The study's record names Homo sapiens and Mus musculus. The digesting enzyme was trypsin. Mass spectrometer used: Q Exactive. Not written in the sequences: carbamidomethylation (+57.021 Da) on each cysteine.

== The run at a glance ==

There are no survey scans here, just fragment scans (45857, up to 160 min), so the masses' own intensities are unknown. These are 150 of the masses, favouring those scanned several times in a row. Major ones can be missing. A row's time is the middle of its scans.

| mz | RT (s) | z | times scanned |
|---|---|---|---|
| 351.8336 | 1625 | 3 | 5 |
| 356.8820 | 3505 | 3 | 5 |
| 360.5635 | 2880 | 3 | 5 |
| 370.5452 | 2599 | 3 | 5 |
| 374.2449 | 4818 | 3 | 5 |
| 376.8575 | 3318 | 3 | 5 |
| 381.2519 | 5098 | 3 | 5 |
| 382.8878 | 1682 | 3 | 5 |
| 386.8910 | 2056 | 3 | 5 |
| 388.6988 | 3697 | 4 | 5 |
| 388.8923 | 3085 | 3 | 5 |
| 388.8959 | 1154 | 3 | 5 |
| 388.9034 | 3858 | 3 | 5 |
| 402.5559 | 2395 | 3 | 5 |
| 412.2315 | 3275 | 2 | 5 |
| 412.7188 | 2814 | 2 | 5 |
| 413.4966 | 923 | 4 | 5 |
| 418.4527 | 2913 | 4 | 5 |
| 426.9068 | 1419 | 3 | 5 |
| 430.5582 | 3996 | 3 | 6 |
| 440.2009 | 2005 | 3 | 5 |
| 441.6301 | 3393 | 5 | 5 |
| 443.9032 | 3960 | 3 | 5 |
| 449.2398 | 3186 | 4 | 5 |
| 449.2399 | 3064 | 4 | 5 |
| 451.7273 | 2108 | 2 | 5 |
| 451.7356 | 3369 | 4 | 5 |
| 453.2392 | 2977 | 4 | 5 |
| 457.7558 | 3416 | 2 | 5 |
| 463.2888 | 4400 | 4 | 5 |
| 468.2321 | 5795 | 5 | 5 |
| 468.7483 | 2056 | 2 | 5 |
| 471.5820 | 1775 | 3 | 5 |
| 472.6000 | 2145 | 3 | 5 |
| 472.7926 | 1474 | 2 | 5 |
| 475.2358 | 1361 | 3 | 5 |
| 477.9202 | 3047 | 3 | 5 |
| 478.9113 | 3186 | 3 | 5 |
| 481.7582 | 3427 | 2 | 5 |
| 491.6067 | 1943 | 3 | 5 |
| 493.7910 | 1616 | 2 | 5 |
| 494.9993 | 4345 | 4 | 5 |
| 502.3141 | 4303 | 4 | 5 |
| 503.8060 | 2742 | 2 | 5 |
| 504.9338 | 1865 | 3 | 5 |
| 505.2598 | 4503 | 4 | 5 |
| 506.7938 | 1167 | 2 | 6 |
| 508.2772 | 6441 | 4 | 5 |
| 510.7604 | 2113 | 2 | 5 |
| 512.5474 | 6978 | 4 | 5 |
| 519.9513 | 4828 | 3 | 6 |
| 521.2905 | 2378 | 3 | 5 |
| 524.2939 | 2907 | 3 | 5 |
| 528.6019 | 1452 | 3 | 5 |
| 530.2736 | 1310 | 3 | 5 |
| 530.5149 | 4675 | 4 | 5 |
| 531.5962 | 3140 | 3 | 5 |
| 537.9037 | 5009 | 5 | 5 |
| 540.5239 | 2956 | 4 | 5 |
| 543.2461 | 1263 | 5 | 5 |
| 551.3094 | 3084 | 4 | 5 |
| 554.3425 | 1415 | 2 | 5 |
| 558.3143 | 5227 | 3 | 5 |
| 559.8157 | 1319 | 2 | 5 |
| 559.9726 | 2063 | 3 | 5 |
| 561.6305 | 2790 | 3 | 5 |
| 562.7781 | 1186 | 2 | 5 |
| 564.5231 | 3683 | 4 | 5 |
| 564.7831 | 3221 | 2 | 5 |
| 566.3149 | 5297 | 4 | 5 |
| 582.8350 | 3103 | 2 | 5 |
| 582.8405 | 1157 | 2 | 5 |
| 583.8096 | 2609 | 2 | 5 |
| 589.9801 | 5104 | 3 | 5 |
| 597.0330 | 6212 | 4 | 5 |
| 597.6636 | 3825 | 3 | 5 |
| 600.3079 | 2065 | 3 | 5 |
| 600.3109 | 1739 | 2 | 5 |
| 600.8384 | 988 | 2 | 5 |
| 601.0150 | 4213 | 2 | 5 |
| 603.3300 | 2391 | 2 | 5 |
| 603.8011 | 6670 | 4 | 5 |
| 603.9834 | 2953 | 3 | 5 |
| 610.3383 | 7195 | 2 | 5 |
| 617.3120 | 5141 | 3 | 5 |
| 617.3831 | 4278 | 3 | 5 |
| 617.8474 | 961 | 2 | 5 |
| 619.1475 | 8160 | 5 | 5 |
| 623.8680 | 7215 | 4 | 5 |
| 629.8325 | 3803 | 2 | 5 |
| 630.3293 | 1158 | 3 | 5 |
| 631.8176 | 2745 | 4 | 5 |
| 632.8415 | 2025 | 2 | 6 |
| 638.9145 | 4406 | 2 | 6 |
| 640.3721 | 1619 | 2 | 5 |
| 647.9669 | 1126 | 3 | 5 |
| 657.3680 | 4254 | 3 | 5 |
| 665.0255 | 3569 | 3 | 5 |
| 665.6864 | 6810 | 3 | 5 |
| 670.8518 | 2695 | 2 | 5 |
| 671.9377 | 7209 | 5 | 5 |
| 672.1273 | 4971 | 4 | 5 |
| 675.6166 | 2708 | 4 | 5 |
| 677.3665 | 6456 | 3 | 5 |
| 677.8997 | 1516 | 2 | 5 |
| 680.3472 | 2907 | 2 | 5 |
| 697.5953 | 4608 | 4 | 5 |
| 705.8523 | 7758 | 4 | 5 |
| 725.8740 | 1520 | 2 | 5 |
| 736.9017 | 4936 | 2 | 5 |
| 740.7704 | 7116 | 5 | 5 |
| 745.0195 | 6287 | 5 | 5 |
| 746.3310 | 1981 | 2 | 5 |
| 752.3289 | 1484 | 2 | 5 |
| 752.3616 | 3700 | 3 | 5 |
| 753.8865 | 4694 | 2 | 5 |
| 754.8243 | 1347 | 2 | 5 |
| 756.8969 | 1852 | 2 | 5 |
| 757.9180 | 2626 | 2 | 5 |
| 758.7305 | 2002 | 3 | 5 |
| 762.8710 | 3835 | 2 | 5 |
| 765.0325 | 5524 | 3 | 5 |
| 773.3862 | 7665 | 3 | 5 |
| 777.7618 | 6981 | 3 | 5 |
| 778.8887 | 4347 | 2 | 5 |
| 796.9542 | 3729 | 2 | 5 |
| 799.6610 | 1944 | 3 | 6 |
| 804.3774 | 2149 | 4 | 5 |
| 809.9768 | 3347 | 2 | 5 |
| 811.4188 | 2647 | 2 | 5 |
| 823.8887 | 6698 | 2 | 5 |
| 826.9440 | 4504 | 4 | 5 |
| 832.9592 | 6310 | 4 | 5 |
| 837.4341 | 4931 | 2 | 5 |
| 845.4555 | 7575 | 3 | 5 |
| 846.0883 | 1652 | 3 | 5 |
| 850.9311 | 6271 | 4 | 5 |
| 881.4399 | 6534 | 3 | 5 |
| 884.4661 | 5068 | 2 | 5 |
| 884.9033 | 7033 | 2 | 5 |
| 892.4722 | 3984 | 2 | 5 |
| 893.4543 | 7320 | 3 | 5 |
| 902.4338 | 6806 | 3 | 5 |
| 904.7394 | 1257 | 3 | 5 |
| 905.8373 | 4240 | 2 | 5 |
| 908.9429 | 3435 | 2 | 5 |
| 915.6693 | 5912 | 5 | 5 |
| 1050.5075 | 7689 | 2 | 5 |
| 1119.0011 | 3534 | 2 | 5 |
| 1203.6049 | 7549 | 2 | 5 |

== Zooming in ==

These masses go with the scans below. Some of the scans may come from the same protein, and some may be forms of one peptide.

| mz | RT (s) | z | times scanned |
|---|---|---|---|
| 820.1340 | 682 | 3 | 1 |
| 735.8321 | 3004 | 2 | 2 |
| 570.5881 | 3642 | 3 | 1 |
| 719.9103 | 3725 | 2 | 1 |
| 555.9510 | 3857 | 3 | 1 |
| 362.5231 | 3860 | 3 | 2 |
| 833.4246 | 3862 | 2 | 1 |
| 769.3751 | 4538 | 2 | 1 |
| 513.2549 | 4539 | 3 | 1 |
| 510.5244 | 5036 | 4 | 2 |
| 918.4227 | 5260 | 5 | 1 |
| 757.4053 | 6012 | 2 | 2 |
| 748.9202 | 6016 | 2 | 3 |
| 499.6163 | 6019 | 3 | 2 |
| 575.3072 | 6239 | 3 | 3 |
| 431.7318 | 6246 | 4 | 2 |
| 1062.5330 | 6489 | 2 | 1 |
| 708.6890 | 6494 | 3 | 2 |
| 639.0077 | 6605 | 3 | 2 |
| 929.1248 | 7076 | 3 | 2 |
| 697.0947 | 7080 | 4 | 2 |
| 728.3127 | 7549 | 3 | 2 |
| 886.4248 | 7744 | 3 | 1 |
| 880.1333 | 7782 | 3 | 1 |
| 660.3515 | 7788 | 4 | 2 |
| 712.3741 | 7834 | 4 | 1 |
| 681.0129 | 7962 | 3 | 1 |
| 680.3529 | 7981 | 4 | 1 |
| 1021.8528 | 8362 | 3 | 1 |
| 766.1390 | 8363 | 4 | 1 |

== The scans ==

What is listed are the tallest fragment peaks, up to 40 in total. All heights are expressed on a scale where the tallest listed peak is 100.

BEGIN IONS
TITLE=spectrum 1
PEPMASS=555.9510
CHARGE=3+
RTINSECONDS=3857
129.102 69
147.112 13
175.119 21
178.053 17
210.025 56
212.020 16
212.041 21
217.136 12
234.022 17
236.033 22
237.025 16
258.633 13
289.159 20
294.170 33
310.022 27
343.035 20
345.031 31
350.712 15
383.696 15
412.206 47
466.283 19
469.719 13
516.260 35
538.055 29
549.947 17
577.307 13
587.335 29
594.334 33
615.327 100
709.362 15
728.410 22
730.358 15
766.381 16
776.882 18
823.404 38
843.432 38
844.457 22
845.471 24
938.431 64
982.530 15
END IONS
Candidates, best first:
* IMRDVIDGGDQYRK, 99%
Source protein: Mitochondrial ribonuclease P catalytic subunit (PRORP, O15091)
Assigned peaks: y(1)-H2O (129.102), y(1) (147.112), a(2) (217.136), b(4)^2 (258.633), y(4)-NH3^2 (289.159), y(6)^2 (383.696), y(7)^2 (412.206), y(8)^2 (469.719), b(4) (516.260), precursor-H2O^3 (549.947), y(4)-NH3 (577.307), a(5) (587.335), y(4) (594.334), b(5) (615.327), y(5) (709.362), b(6) (728.410), y(6) (766.381), y(13)^2 (776.882), y(7) (823.404), b(7) (843.432), y(8) (938.431)

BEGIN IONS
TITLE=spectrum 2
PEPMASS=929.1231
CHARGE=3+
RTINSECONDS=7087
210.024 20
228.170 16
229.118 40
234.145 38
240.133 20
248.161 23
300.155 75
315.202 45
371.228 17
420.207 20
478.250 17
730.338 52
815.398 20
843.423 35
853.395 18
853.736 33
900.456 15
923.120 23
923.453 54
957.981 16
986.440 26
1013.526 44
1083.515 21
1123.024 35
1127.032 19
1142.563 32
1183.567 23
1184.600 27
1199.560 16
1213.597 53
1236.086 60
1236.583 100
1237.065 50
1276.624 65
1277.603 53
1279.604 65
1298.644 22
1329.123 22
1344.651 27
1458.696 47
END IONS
Candidates, best first:
* KVSPESNEDISTTVVYRMESLGEKS, 99%
Source protein: Isoform 3 of Glutaminase kidney isoform, mitochondrial (GLS, O94925-3)
Assigned peaks: b(2) (228.170), y(2) (234.145), b(3) (315.202), y(4) (420.207), b(8)-H2O (853.395), y(16)^2 (900.456), precursor-H2O^3 (923.120), precursor-NH3^3 (923.453), y(17)^2 (957.981), b(9) (986.440), b(19)^2 (1083.515), y(20)^2 (1123.024), b(20)^2 (1127.032), b(21)^2 (1183.567), y(10) (1199.560), y(22)^2 (1236.086), y(22)^2+i (1236.583), b(23)^2 (1276.624), y(23)^2 (1279.604), y(11) (1298.644), y(24)^2 (1329.123)
Likely interfering peptide: VEAVNMAEGIIHDTETK (2+), giving b(2) (229.118), y(2) (248.161), b(3) (300.155), y(4) (478.250), y(6) (730.338), y(7) (843.423), y(9) (1013.526), y(10) (1142.563), y(11) (1213.597), y(12) (1344.651)

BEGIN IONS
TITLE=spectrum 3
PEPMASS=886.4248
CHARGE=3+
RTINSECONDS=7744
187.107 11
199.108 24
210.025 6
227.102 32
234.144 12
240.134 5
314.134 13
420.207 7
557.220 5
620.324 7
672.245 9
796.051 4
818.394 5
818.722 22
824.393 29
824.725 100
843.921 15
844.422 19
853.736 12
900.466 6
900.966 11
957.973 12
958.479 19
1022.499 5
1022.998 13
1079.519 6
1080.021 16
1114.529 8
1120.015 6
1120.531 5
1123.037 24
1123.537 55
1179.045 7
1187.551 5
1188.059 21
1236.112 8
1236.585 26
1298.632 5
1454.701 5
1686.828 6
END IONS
Against scan 2, the neutral mass is about 128.09 Da lighter. Shared peaks include that scan's y(2), y(4), y(11), y(16)^2, y(17)^2 and y(20)^2. Moved by the same mass: that scan's b(3) to 187.107 (b(2) here).
Candidates, best first:
* VSPESNEDISTTVVYRMESLGEKS, 99%
Source protein: Isoform 3 of Glutaminase kidney isoform, mitochondrial (GLS, O94925-3)
Assigned peaks: b(2) (187.107), y(2) (234.144), int SPE (314.134), y(4) (420.207), int PESNE (557.220), y(6) (620.324), int PESNED (672.245), y(22)^3 (824.393), y(15)^2 (843.921), y(15)^2+i (844.422), y(16)^2 (900.466), y(16)^2+i (900.966), y(17)^2 (957.973), y(17)^2+i (958.479), y(18)^2 (1022.499), y(19)^2 (1079.519), y(20)-NH3^2 (1114.529), y(20)^2 (1123.037), y(20)^2+i (1123.537), y(21)-NH3^2 (1179.045), y(21)^2 (1187.551), y(11) (1298.632), y(15) (1686.828)

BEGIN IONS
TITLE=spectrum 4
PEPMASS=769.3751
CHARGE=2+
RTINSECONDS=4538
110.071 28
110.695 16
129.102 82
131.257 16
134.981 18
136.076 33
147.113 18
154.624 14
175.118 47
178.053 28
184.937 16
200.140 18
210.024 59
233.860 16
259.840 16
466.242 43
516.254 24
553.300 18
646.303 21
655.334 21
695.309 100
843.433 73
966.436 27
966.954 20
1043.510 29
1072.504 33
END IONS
Compared with scan 1, the neutral mass is about 128.10 Da lighter. The peaks in common include that scan's b(4) and b(7). Moved by the same mass: scan 1's y(4) to 466.242 (y(3) here), y(7) to 695.309 (y(6) here).
Candidates, best first:
* IMRDVIDGGDQYR, 90%
Source protein: Mitochondrial ribonuclease P catalytic subunit (PRORP, O15091)
Assigned peaks: imm(Y) (136.076), y(1) (175.118), y(3) (466.242), b(4) (516.254), y(6) (695.309), b(7) (843.433), b(10) (1072.504)

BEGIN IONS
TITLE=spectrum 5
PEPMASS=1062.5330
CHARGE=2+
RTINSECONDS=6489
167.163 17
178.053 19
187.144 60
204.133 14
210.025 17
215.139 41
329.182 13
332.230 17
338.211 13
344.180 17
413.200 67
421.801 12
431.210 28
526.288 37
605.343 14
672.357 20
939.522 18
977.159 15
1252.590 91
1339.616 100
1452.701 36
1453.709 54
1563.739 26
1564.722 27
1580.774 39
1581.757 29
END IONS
Candidates, best first:
* TIESIQLSPEEYECLKGK, 99%
Source protein: Mitochondrial ribonuclease P catalytic subunit (PRORP, O15091)
Assigned peaks: a(2) (187.144), y(2) (204.133), b(2) (215.139), int SIQ (329.182), y(3) (332.230), b(3) (344.180), b(4)-H2O (413.200), b(4) (431.210), b(5)-H2O (526.288), y(5) (605.343), b(6) (672.357), y(10) (1252.590), y(11) (1339.616), y(12) (1452.701), y(12)+i (1453.709), y(13)-NH3 (1563.739), y(13) (1580.774)

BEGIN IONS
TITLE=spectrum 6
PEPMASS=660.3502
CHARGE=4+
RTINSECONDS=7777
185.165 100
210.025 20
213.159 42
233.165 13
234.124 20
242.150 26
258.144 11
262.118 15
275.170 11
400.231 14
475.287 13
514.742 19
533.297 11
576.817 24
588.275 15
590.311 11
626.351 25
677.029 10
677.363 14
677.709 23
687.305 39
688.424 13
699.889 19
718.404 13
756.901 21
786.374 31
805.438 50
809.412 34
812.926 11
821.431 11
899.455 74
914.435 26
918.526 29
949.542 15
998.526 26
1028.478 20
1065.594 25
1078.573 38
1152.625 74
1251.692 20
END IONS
Candidates, best first:
* LVTQRDADVQNFVSFISKDSIQK, 99%
Source protein: Enoyl-CoA delta isomerase 1, mitochondrial (ECI1, P42126)
Assigned peaks: a(2) (185.165), b(2) (213.159), int NF-CO (234.124), int IQ (242.150), y(2)-NH3 (258.144), int NF (262.118), y(2) (275.170), y(4) (475.287), y(9)^2 (533.297), y(10)^2 (576.817), y(5) (590.311), y(11)^2 (626.351), y(12)^2 (699.889), y(6) (718.404), y(13)^2 (756.901), y(7) (805.438), y(21)^3 (809.412), b(8) (899.455), y(8) (918.526), b(9) (998.526), y(9) (1065.594), y(10) (1152.625), y(11) (1251.692)

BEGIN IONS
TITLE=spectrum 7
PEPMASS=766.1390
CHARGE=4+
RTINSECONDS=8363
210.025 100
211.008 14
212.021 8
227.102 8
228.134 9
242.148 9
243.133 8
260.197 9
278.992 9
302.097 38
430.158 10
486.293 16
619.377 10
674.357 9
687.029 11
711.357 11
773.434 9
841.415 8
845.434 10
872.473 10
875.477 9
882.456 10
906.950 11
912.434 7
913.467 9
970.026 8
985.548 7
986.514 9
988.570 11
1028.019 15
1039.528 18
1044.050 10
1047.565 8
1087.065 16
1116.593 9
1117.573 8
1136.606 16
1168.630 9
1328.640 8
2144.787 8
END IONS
Candidates, best first:
* DADVQNFVSFISKDSIQKSLQMYLER, 90%
Source protein: Enoyl-CoA delta isomerase 1, mitochondrial (ECI1, P42126)
Assigned peaks: b(3) (302.097), y(5) (711.357), y(15)^2 (913.467), y(16)^2 (970.026), y(8) (1039.528), y(18)^2 (1087.065), y(19)^2 (1136.606)

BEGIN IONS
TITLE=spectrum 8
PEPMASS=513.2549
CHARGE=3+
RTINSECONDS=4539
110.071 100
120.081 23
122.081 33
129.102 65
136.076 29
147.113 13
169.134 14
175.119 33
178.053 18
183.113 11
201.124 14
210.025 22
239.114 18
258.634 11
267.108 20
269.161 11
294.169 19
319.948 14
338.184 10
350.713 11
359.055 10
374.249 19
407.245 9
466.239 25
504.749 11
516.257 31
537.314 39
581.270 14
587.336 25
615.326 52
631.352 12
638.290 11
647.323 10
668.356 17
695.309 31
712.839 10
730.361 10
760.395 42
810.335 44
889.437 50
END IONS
The same neutral mass as scan 4, at another charge and at about the same time. The peaks in common include that scan's b(4), y(1), y(3) and y(6).
Candidates, best first:
* IMRDVIDGGDQYR, 99%
Source protein: Mitochondrial ribonuclease P catalytic subunit (PRORP, O15091)
Assigned peaks: imm(Y) (136.076), y(1) (175.119), b(3)^2 (201.124), b(4)^2 (258.634), y(2) (338.184), y(3) (466.239), b(4) (516.257), y(4) (581.270), a(5) (587.336), b(5) (615.326), y(5) (638.290), y(11)^2 (647.323), y(6) (695.309), y(12)^2 (712.839), y(7) (810.335)

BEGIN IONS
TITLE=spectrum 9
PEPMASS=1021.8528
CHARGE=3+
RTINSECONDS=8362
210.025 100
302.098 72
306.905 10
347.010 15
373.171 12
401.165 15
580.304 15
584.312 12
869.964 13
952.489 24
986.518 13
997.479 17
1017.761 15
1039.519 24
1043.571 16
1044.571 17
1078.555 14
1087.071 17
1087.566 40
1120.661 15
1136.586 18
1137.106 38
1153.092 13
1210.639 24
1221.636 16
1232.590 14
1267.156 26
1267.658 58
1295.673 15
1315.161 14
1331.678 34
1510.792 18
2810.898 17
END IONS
Candidates, best first:
* DADVQNFVSFISKDSIQKSLQMYLER as its M+2 isotope, 80%
* other, 20%
Source protein: Enoyl-CoA delta isomerase 1, mitochondrial (ECI1, P42126), if the peptide is right
Assigned peaks: b(3) (302.098), a(4) (373.171), b(4) (401.165), y(4) (580.304), y(9)^2 (584.312), y(14)^2 (869.964), y(7) (952.489), y(8) (1039.519), y(18)-NH3^2 (1078.555), y(18)^2 (1087.071), y(18)^2+i (1087.566), y(19)^2 (1136.586), y(21)^2 (1267.156), y(21)^2+i (1267.658), y(10) (1295.673)

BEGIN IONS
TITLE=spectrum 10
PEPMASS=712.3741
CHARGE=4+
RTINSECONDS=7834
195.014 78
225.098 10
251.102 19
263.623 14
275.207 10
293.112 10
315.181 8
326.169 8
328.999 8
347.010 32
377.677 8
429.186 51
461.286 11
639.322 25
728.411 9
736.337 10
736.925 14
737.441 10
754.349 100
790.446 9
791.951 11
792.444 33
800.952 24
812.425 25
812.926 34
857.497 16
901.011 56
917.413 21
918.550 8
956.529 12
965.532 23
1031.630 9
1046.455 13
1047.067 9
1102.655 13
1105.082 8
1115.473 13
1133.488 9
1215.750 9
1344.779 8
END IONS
Candidates, best first:
* HSFGPLDYESLQQELALKETVWKK, 99%
Source protein: Isoform 3 of Glutaminase kidney isoform, mitochondrial (GLS, O94925-3)
Assigned peaks: b(2) (225.098), b(5)^2 (263.623), y(2) (275.207), int YE (293.112), int WK (315.181), int PLD (326.169), b(7)^2 (377.677), b(4) (429.186), y(3) (461.286), b(6) (639.322), y(12)-NH3^2 (728.411), b(7)-H2O (736.337), y(12)^2 (736.925), b(7) (754.349), y(6) (790.446), y(13)-H2O^2 (791.951), y(13)-NH3^2 (792.444), y(13)^2 (800.952), y(14)^2 (857.497), y(15)^2 (901.011), b(8) (917.413), y(16)-H2O^2 (956.529), y(16)^2 (965.532), y(8) (1031.630), b(9) (1046.455), y(17)^2 (1047.067), y(9) (1102.655), b(10)-H2O (1115.473), b(10) (1133.488), y(10) (1215.750), y(11) (1344.779)

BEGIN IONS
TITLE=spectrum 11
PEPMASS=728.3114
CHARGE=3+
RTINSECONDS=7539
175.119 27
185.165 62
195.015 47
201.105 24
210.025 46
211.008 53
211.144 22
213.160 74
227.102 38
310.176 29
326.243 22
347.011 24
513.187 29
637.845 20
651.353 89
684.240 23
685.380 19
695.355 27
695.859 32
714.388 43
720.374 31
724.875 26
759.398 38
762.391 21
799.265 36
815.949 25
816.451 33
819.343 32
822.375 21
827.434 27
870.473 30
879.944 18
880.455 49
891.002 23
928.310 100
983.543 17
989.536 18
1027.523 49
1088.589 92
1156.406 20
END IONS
Candidates, best first: none found

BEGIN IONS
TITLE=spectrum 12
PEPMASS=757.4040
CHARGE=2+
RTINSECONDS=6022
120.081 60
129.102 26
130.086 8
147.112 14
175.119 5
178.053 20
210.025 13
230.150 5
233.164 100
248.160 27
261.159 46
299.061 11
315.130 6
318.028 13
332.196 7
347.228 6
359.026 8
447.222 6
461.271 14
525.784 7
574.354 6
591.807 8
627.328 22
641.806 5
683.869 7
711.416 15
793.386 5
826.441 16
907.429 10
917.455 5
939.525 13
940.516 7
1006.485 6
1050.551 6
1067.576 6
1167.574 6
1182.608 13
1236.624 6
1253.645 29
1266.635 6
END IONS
Candidates, best first:
* FIADQLDHLNVTK, 99%
Source protein: Large ribosomal subunit protein mL63 (MRPL57, Q9BQC6)
Assigned peaks: imm(F) (120.081), y(1)-H2O (129.102), y(1)-NH3 (130.086), y(1) (147.112), y(2)-H2O (230.150), a(2) (233.164), y(2) (248.160), b(2) (261.159), int ADQ (315.130), b(3) (332.196), y(3) (347.228), b(4) (447.222), y(4) (461.271), y(9)-NH3^2 (525.784), y(5) (574.354), y(10)^2 (591.807), y(11)^2 (627.328), y(12)^2 (683.869), y(6) (711.416), y(7) (826.441), y(8) (939.525), y(9)-NH3 (1050.551), y(9) (1067.576), b(10) (1167.574), y(10) (1182.608), y(11)-NH3 (1236.624), y(11) (1253.645), b(11) (1266.635)

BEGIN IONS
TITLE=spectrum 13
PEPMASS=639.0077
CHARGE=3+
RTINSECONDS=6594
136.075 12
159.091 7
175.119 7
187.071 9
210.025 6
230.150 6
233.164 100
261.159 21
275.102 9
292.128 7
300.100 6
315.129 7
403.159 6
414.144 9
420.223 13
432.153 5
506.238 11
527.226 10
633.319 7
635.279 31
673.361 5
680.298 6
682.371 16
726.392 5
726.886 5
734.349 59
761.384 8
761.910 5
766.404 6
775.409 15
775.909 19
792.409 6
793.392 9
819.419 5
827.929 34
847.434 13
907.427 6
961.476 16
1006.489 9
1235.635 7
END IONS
Relative to scan 12, this peptide measures about 401.21 Da heavier. The peaks in common include scan 12's b(2). Moved by the same mass, divided by the ion's charge: that scan's y(10)^2 to 792.409 (y(13)^2 here), y(11)^2 to 827.929 (y(14)^2 here).
Candidates, best first:
* FIADQLDHLNVTKKWS, 90%
Source protein: Large ribosomal subunit protein mL63 (MRPL57, Q9BQC6)
Assigned peaks: imm(W) (159.091), a(2) (233.164), b(2) (261.159), y(2) (292.128), int ADQ (315.129), y(3) (420.223), y(13)^2 (792.409), y(14)-NH3^2 (819.419), y(14)^2 (827.929)
Likely interfering peptide: EGMNIVEAMER (2+), giving y(1) (175.119), b(2) (187.071), b(4) (432.153), y(4) (506.238), y(5) (635.279), y(6) (734.349), y(7) (847.434), y(8) (961.476)

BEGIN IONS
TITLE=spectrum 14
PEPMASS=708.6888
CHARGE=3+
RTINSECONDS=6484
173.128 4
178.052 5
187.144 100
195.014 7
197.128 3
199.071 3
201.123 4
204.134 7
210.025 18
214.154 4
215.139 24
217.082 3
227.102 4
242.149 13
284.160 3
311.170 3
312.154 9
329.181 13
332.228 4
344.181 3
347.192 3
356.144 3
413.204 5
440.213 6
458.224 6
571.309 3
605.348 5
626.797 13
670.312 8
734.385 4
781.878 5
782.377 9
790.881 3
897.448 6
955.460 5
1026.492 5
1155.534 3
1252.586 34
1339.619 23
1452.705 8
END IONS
The same neutral mass as scan 5, at another charge and at about the same time. Recurring here: scan 5's b(2), b(3), y(2), y(3), y(5), y(10), y(11) and y(12).
Candidates, best first:
* TIESIQLSPEEYECLKGK, 99%
Source protein: Mitochondrial ribonuclease P catalytic subunit (PRORP, O15091)
Assigned peaks: int SI-CO (173.128), a(2) (187.144), b(2)-H2O (197.128), int ES-H2O (199.071), int SI (201.123), y(2) (204.134), int IQ-CO (214.154), b(2) (215.139), int ES (217.082), int PE (227.102), int IQ (242.149), int SIQ-H2O (311.170), int SIQ (329.181), y(3) (332.228), b(3) (344.181), int PEE (356.144), b(4)-H2O (413.204), int ESIQ (458.224), y(5) (605.348), y(10)^2 (626.797), y(11)^2 (670.312), y(6) (734.385), y(13)-H2O^2 (781.878), y(13)-NH3^2 (782.377), y(13)^2 (790.881), y(7) (897.448), y(16)^2 (955.460), y(8) (1026.492), y(9) (1155.534), y(10) (1252.586), y(11) (1339.619), y(12) (1452.705)

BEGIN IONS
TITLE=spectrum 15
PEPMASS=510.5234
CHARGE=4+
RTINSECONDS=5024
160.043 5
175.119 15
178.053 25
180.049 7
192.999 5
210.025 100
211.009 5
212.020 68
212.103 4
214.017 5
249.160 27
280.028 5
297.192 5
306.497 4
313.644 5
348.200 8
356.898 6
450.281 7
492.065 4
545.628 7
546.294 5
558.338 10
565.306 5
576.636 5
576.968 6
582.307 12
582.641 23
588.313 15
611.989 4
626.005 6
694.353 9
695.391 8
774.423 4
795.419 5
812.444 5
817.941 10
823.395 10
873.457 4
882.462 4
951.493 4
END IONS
Candidates, best first:
* YLQSVRPLMKEEDFKR, 99%
Source protein: Carnitine O-palmitoyltransferase 1, liver isoform (CPT1A, P50416)
Assigned peaks: y(1) (175.119), a(2) (249.160), y(3) (450.281), y(13)^3 (545.628), y(4) (565.306), y(14)^3 (588.313), y(15)^3 (626.005), y(5) (694.353), y(12)^2 (774.423), y(13)^2 (817.941), y(6) (823.395), y(14)-NH3^2 (873.457), y(7) (951.493)

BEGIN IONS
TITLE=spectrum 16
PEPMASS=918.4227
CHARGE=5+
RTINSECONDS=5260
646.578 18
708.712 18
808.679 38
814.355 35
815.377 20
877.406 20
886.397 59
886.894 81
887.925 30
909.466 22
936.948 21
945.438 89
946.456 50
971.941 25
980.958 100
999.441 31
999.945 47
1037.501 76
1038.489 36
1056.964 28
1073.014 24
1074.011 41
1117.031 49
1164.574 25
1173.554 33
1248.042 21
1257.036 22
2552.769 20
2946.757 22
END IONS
Candidates, best first: no peptide assigned

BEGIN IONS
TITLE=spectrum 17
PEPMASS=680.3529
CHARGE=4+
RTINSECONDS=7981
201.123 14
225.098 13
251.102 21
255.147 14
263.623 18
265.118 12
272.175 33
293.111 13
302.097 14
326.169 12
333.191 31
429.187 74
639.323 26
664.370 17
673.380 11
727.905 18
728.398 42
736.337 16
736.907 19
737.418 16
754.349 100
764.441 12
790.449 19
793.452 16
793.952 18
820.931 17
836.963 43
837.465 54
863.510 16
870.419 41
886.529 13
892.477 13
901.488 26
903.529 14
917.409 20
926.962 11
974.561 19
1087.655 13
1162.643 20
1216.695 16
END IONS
Relative to scan 10, this peptide measures about 128.08 Da lighter. Recurring here: scan 10's b(2), b(4), b(5)^2, b(6), b(7) and b(8). Shifted by that mass, divided by the ion's charge: that scan's y(8) to 903.529 (y(7) here), y(9) to 974.561 (y(8) here), y(10) to 1087.655 (y(9) here), y(11) to 1216.695 (y(10) here), y(13)^2 to 736.907 (y(12)^2 here).
Candidates, best first:
* HSFGPLDYESLQQELALKETVWK, 99%
Source protein: Isoform 3 of Glutaminase kidney isoform, mitochondrial (GLS, O94925-3)
Assigned peaks: int SL (201.123), b(2) (225.098), b(5)^2 (263.623), int YE-CO (265.118), int YE (293.111), int PLD (326.169), y(2) (333.191), b(4) (429.187), b(6) (639.323), y(11)-NH3^2 (664.370), y(12)-H2O^2 (727.905), y(12)-NH3^2 (728.398), b(7)-H2O (736.337), y(12)^2 (736.907), b(7) (754.349), y(6) (790.449), y(13)^2 (793.452), y(13)^2+i (793.952), y(14)^2 (836.963), y(14)^2+i (837.465), y(15)-H2O^2 (892.477), y(15)^2 (901.488), y(7) (903.529), b(8) (917.409), y(8) (974.561), y(9) (1087.655), y(10) (1216.695)

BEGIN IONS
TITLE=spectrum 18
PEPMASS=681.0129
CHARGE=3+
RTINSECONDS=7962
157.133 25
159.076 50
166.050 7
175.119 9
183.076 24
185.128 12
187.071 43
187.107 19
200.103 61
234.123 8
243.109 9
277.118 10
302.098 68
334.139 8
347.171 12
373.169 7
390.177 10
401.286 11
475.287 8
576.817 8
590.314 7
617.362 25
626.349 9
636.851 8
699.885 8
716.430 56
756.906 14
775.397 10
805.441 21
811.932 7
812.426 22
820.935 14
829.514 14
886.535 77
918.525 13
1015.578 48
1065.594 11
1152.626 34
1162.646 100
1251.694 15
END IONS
Compared with scan 6, this peptide measures about 597.35 Da lighter. The peaks in common include scan 6's y(8), y(9), y(10), y(10)^2, y(11), y(11)^2, y(12)^2 and y(13)^2. Moved by the same mass: that scan's b(8) to 302.098 (b(3) here).
Candidates, best first:
* DADVQNFVSFISKDSIQK, 99%
Source protein: Enoyl-CoA delta isomerase 1, mitochondrial (ECI1, P42126)
Assigned peaks: a(2) (159.076), b(2) (187.071), b(3) (302.098), int QNF (390.177), y(4) (475.287), y(10)^2 (576.817), y(5) (590.314), y(11)^2 (626.349), y(12)^2 (699.885), y(13)^2 (756.906), y(7) (805.441), y(14)-H2O^2 (811.932), y(14)-NH3^2 (812.426), y(14)^2 (820.935), y(8) (918.525), y(9) (1065.594), y(10) (1152.626), y(11) (1251.694)

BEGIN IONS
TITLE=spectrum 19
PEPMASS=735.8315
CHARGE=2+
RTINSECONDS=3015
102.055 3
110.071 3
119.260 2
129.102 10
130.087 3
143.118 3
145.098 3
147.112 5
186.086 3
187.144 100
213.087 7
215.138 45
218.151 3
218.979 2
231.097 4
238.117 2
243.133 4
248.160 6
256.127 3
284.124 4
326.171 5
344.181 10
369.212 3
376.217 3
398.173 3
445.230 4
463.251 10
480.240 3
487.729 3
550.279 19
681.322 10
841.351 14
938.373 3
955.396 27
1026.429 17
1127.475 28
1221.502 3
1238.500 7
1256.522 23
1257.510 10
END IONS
Candidates, best first:
* TLETANCMSSQTK, 99%
Source protein: Carnitine O-palmitoyltransferase 1, liver isoform (CPT1A, P50416)
Assigned peaks: imm(E) (102.055), y(1)-H2O (129.102), y(1)-NH3 (130.087), y(1) (147.112), int AN (186.086), a(2) (187.144), int ET-H2O (213.087), b(2) (215.138), int ET (231.097), int LE (243.133), y(2) (248.160), b(3)-H2O (326.171), b(3) (344.181), y(3) (376.217), b(4) (445.230), y(4) (463.251), y(5) (550.279), y(6) (681.322), y(7) (841.351), y(8)-NH3 (938.373), y(8) (955.396), y(9) (1026.429), y(10) (1127.475), y(11)-H2O (1238.500), y(11) (1256.522)

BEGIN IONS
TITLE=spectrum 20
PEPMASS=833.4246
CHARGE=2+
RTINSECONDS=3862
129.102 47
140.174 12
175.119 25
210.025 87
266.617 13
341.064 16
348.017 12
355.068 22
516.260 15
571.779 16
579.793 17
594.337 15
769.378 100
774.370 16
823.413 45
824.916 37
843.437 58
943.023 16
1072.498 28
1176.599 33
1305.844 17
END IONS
Same neutral mass as scan 1, in a different charge state and at about the same time. Recurring here: that scan's b(4), b(7), y(4) and y(7).
Candidates, best first:
* IMRDVIDGGDQYRK, 60%
* other, 40%
Source protein: Mitochondrial ribonuclease P catalytic subunit (PRORP, O15091), if the peptide is right
Assigned peaks: y(1)-H2O (129.102), b(4) (516.260), y(4) (594.337), y(7) (823.413), precursor-NH3^2 (824.916), b(7) (843.437), b(10) (1072.498)

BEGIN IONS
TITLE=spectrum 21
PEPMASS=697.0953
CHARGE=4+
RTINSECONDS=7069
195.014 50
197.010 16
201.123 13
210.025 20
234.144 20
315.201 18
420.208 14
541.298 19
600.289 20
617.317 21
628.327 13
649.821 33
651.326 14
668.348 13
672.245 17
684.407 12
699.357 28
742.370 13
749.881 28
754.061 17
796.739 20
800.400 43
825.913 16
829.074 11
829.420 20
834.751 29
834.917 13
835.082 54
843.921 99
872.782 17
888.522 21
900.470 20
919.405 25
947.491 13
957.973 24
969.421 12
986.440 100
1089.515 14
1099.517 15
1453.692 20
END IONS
The same neutral mass as scan 2, in a different charge state and at about the same time. Shared peaks include scan 2's b(3), b(9), y(2), y(4), y(16)^2 and y(17)^2.
Candidates, best first:
* KVSPESNEDISTTVVYRMESLGEKS, 99%
Source protein: Isoform 3 of Glutaminase kidney isoform, mitochondrial (GLS, O94925-3)
Assigned peaks: int IS (201.123), y(2) (234.144), b(3) (315.201), y(4) (420.208), b(5) (541.298), y(10)^2 (600.289), b(6) (628.327), y(11)^2 (649.821), int PESNED (672.245), y(12)^2 (699.357), b(7) (742.370), y(13)^2 (749.881), y(14)^2 (800.400), y(15)-H2O^2 (834.917), y(15)^2 (843.921), y(16)^2 (900.470), y(17)^2 (957.973), b(9)-NH3 (969.421), b(9) (986.440), b(10) (1099.517)

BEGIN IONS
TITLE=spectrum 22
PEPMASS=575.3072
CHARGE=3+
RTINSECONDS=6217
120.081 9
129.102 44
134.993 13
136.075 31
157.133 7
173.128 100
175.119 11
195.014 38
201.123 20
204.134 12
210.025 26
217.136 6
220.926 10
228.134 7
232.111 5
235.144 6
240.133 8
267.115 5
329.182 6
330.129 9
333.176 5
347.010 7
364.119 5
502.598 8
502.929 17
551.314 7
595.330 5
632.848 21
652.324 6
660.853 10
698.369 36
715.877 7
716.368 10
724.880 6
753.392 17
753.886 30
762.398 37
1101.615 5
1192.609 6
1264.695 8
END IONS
Candidates, best first:
* SLQMYLERLKEEKG, 90%
Source protein: Enoyl-CoA delta isomerase 1, mitochondrial (ECI1, P42126)
Assigned peaks: imm(Y) (136.075), a(2) (173.128), b(2) (201.123), y(2) (204.134), b(3) (329.182), y(3) (333.176), y(9)^2 (551.314), y(10)^2 (632.848), y(11)^2 (698.369), y(12)-H2O^2 (753.392), y(12)-NH3^2 (753.886), y(12)^2 (762.398), y(9) (1101.615), y(10) (1264.695)

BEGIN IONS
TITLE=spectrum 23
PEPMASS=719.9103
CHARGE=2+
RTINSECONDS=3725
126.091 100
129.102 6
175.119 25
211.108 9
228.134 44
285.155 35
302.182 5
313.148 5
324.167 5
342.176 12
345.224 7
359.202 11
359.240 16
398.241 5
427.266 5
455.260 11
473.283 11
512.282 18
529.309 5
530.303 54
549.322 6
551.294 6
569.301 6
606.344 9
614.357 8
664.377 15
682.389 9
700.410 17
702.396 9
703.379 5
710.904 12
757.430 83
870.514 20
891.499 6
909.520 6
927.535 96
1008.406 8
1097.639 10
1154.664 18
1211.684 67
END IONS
Candidates, best first: none found

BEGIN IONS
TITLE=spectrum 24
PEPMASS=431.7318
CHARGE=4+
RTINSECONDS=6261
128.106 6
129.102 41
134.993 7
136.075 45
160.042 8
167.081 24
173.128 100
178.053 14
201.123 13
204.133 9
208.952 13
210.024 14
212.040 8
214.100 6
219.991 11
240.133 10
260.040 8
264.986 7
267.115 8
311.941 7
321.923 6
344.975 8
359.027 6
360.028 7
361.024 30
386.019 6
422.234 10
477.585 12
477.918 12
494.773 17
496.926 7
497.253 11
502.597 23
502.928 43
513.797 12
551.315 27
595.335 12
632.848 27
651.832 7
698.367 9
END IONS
The same neutral mass as scan 22, in a different charge state. Recurring here: scan 22's b(2), y(2), y(9)^2, y(10)^2 and y(11)^2.
Candidates, best first:
* SLQMYLERLKEEKG, 90%
Source protein: Enoyl-CoA delta isomerase 1, mitochondrial (ECI1, P42126)
Assigned peaks: imm(Y) (136.075), a(2) (173.128), b(2) (201.123), y(2) (204.133), y(10)^3 (422.234), y(8)^2 (494.773), y(9)^2 (551.315), y(10)^2 (632.848), y(11)^2 (698.367)

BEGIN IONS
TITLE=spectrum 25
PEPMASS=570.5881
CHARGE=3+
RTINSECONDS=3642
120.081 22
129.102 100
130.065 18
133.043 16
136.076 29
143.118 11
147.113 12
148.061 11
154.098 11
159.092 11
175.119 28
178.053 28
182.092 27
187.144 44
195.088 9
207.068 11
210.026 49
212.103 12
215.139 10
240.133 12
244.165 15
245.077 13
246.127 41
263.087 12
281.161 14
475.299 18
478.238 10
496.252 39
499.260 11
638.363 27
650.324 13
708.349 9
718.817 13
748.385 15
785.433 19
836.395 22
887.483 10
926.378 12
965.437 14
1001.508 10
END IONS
Candidates, best first:
* CLDENLEDASQCKK, 90%
Source protein: Cytochrome c oxidase assembly factor 6 homolog (COA6, Q5JTJ3)
Assigned peaks: y(1)-H2O (129.102), a(1) (133.043), y(1) (147.113), a(2) (246.127), y(5) (650.324), y(12)^2 (718.817), y(7) (836.395), y(8) (965.437)

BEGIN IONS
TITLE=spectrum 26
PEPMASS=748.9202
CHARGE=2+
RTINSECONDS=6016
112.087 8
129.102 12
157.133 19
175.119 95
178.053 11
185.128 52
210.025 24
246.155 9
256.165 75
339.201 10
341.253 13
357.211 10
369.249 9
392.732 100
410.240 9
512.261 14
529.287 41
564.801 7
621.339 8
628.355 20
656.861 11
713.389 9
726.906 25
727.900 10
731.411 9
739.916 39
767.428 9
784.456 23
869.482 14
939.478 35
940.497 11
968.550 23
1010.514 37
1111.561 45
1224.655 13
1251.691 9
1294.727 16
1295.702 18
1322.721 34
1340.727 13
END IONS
Candidates, best first:
* LAALTAGDRVPWAR, 99%
Source protein: Carnitine O-palmitoyltransferase 1, liver isoform (CPT1A, P50416)
Assigned peaks: imm(R-NH3) (112.087), a(2) (157.133), y(1) (175.119), b(2) (185.128), y(2) (246.155), b(3) (256.165), a(4) (341.253), int AALT (357.211), b(4) (369.249), y(4)-NH3 (512.261), y(4) (529.287), y(10)^2 (564.801), y(11)^2 (621.339), y(5) (628.355), y(12)^2 (656.861), b(8) (713.389), precursor-H2O^2 (739.916), y(6)-NH3 (767.428), y(6) (784.456), b(9) (869.482), y(8)-NH3 (939.478), b(10) (968.550), y(9)-NH3 (1010.514), y(10)-NH3 (1111.561), y(11)-NH3 (1224.655), b(12) (1251.691), a(13) (1294.727), b(13) (1322.721)

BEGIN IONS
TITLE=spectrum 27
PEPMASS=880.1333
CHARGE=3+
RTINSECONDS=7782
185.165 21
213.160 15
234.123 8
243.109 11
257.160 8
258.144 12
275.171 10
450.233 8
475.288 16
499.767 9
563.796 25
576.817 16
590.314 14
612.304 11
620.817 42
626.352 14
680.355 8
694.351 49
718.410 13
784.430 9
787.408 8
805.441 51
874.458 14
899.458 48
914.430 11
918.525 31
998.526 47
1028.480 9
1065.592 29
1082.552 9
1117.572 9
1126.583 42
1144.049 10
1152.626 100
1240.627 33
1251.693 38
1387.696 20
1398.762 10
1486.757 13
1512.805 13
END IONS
Same neutral mass as scan 6, at another charge and at about the same time. Shared peaks include scan 6's y(6), y(7), y(8), y(9), y(10), y(10)^2, y(11) and y(11)^2.
Candidates, best first:
* LVTQRDADVQNFVSFISKDSIQK, 99%
Source protein: Enoyl-CoA delta isomerase 1, mitochondrial (ECI1, P42126)
Assigned peaks: a(2) (185.165), b(2) (213.160), int QN (243.109), y(2)-H2O (257.160), y(2)-NH3 (258.144), y(2) (275.171), b(8)^2 (450.233), y(4) (475.288), b(9)^2 (499.767), b(10)^2 (563.796), y(10)^2 (576.817), y(5) (590.314), b(11)-NH3^2 (612.304), b(11)^2 (620.817), y(11)^2 (626.352), b(12)^2 (694.351), y(6) (718.410), b(7) (784.430), b(14)^2 (787.408), y(7) (805.441), precursor-NH3^3 (874.458), b(8) (899.458), y(8) (918.525), b(9) (998.526), y(9) (1065.592), b(19)^2 (1082.552), b(10) (1126.583), y(10) (1152.626), b(11) (1240.627), y(11) (1251.693), b(12) (1387.696), y(12) (1398.762), b(13) (1486.757), y(13) (1512.805)

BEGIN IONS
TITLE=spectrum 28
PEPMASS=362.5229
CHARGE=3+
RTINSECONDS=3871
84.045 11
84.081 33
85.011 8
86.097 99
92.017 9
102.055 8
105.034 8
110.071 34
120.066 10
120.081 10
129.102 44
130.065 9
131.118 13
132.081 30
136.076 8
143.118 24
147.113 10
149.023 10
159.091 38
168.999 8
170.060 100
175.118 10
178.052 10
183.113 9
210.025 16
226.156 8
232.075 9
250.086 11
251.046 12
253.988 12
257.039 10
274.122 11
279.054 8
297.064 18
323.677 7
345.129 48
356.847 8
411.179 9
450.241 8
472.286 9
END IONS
Candidates, best first:
* WLCLHQKT, 85%
* other, 15%
Source protein: Mitochondrial ribonuclease P catalytic subunit (PRORP, O15091)
Assigned peaks: imm(Q-NH3) (84.045), imm(K-NH3) (84.081), imm(L/I) (86.097), y(1)-H2O (102.055), imm(H) (110.071), y(1) (120.066), imm(W) (159.091), precursor-NH3^3 (356.847), int CLH (411.179), y(7)^2 (450.241)

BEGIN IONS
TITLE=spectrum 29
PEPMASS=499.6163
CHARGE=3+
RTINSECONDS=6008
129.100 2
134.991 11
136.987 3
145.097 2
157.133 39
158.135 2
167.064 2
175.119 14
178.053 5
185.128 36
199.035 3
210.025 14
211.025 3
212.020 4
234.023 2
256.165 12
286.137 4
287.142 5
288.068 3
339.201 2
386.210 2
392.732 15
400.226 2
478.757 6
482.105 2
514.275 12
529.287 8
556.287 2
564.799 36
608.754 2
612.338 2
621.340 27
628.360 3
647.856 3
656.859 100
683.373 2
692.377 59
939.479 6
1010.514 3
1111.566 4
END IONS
Same neutral mass as scan 26, at another charge and at about the same time. Recurring here: scan 26's b(2), b(3), y(1), y(4), y(5), y(10)^2, y(11)^2 and y(12)^2.
Candidates, best first:
* LAALTAGDRVPWAR, 99%
Source protein: Carnitine O-palmitoyltransferase 1, liver isoform (CPT1A, P50416)
Assigned peaks: a(2) (157.133), a(2)+i (158.135), y(1) (175.119), b(2) (185.128), b(3) (256.165), y(6)^2 (392.732), y(8)^2 (478.757), y(9)^2 (514.275), y(4) (529.287), y(10)-NH3^2 (556.287), y(10)^2 (564.799), y(11)-H2O^2 (612.338), y(11)^2 (621.340), y(5) (628.360), y(12)-H2O^2 (647.856), y(12)^2 (656.859), y(13)-H2O^2 (683.373), y(13)^2 (692.377), y(8)-NH3 (939.479), y(9)-NH3 (1010.514), y(10)-NH3 (1111.566)

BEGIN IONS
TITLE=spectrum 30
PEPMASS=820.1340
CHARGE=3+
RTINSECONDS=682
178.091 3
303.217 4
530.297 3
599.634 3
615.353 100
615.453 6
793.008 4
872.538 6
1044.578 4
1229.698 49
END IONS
Candidates, best first: unassigned

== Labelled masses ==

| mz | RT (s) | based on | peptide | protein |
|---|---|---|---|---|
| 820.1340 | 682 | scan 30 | no label | - |
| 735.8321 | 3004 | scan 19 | TLETANCMSSQTK | CPT1A |
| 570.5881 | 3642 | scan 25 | CLDENLEDASQCKK | COA6 |
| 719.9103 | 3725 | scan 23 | no label | - |
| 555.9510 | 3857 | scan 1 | IMRDVIDGGDQYRK | PRORP |
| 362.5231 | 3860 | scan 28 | WLCLHQKT | PRORP |
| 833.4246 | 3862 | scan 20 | IMRDVIDGGDQYRK (uncertain) | PRORP, if the peptide is right |
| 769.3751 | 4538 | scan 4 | IMRDVIDGGDQYR | PRORP |
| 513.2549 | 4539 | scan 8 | IMRDVIDGGDQYR | PRORP |
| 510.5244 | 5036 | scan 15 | YLQSVRPLMKEEDFKR | CPT1A |
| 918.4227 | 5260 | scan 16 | no label | - |
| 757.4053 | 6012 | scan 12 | FIADQLDHLNVTK | MRPL57 |
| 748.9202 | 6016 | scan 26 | LAALTAGDRVPWAR | CPT1A |
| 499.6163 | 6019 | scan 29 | LAALTAGDRVPWAR | CPT1A |
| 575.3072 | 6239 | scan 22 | SLQMYLERLKEEKG | ECI1 |
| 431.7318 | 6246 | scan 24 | SLQMYLERLKEEKG | ECI1 |
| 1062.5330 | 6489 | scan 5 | TIESIQLSPEEYECLKGK | PRORP |
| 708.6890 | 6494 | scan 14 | TIESIQLSPEEYECLKGK | PRORP |
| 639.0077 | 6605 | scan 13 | FIADQLDHLNVTKKWS | MRPL57 |
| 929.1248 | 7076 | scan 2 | KVSPESNEDISTTVVYRMESLGEKS | GLS |
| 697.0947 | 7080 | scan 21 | KVSPESNEDISTTVVYRMESLGEKS | GLS |
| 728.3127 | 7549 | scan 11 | no label | - |
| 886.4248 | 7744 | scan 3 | VSPESNEDISTTVVYRMESLGEKS | GLS |
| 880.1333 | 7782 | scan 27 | LVTQRDADVQNFVSFISKDSIQK | ECI1 |
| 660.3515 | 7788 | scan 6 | LVTQRDADVQNFVSFISKDSIQK | ECI1 |
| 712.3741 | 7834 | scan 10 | HSFGPLDYESLQQELALKETVWKK | GLS |
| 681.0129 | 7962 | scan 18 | DADVQNFVSFISKDSIQK | ECI1 |
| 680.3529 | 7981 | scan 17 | HSFGPLDYESLQQELALKETVWK | GLS |
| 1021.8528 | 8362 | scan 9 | DADVQNFVSFISKDSIQKSLQMYLER as its M+2 isotope (uncertain) | ECI1, if the peptide is right |
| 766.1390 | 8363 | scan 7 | DADVQNFVSFISKDSIQKSLQMYLER | ECI1 |

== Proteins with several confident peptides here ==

- Scans 1, 4, 5, 8, 14 and 28: 4 peptides of Mitochondrial ribonuclease P catalytic subunit (PRORP, O15091). These scans cover residues 354-385 and 576-583 of its 583 residues. Scan 20 may belong here too.
- Scans 2, 3, 10, 17 and 21: 4 peptides of Isoform 3 of Glutaminase kidney isoform, mitochondrial (GLS, O94925-3). These scans cover residues 551-598 of its 598 residues.
- Scans 6, 7, 18, 22, 24 and 27: 4 peptides of Enoyl-CoA delta isomerase 1, mitochondrial (ECI1, P42126). These scans cover residues 266-302 of its 302 residues. Scan 9 may belong here too.
- Scans 12 and 13: 2 peptides of Large ribosomal subunit protein mL63 (MRPL57, Q9BQC6). These scans cover residues 87-102 of its 102 residues.
- Scans 15, 19, 26 and 29: 3 peptides of Carnitine O-palmitoyltransferase 1, liver isoform (CPT1A, P50416). These scans cover residues 90-102, 186-201 and 380-393 of its 773 residues.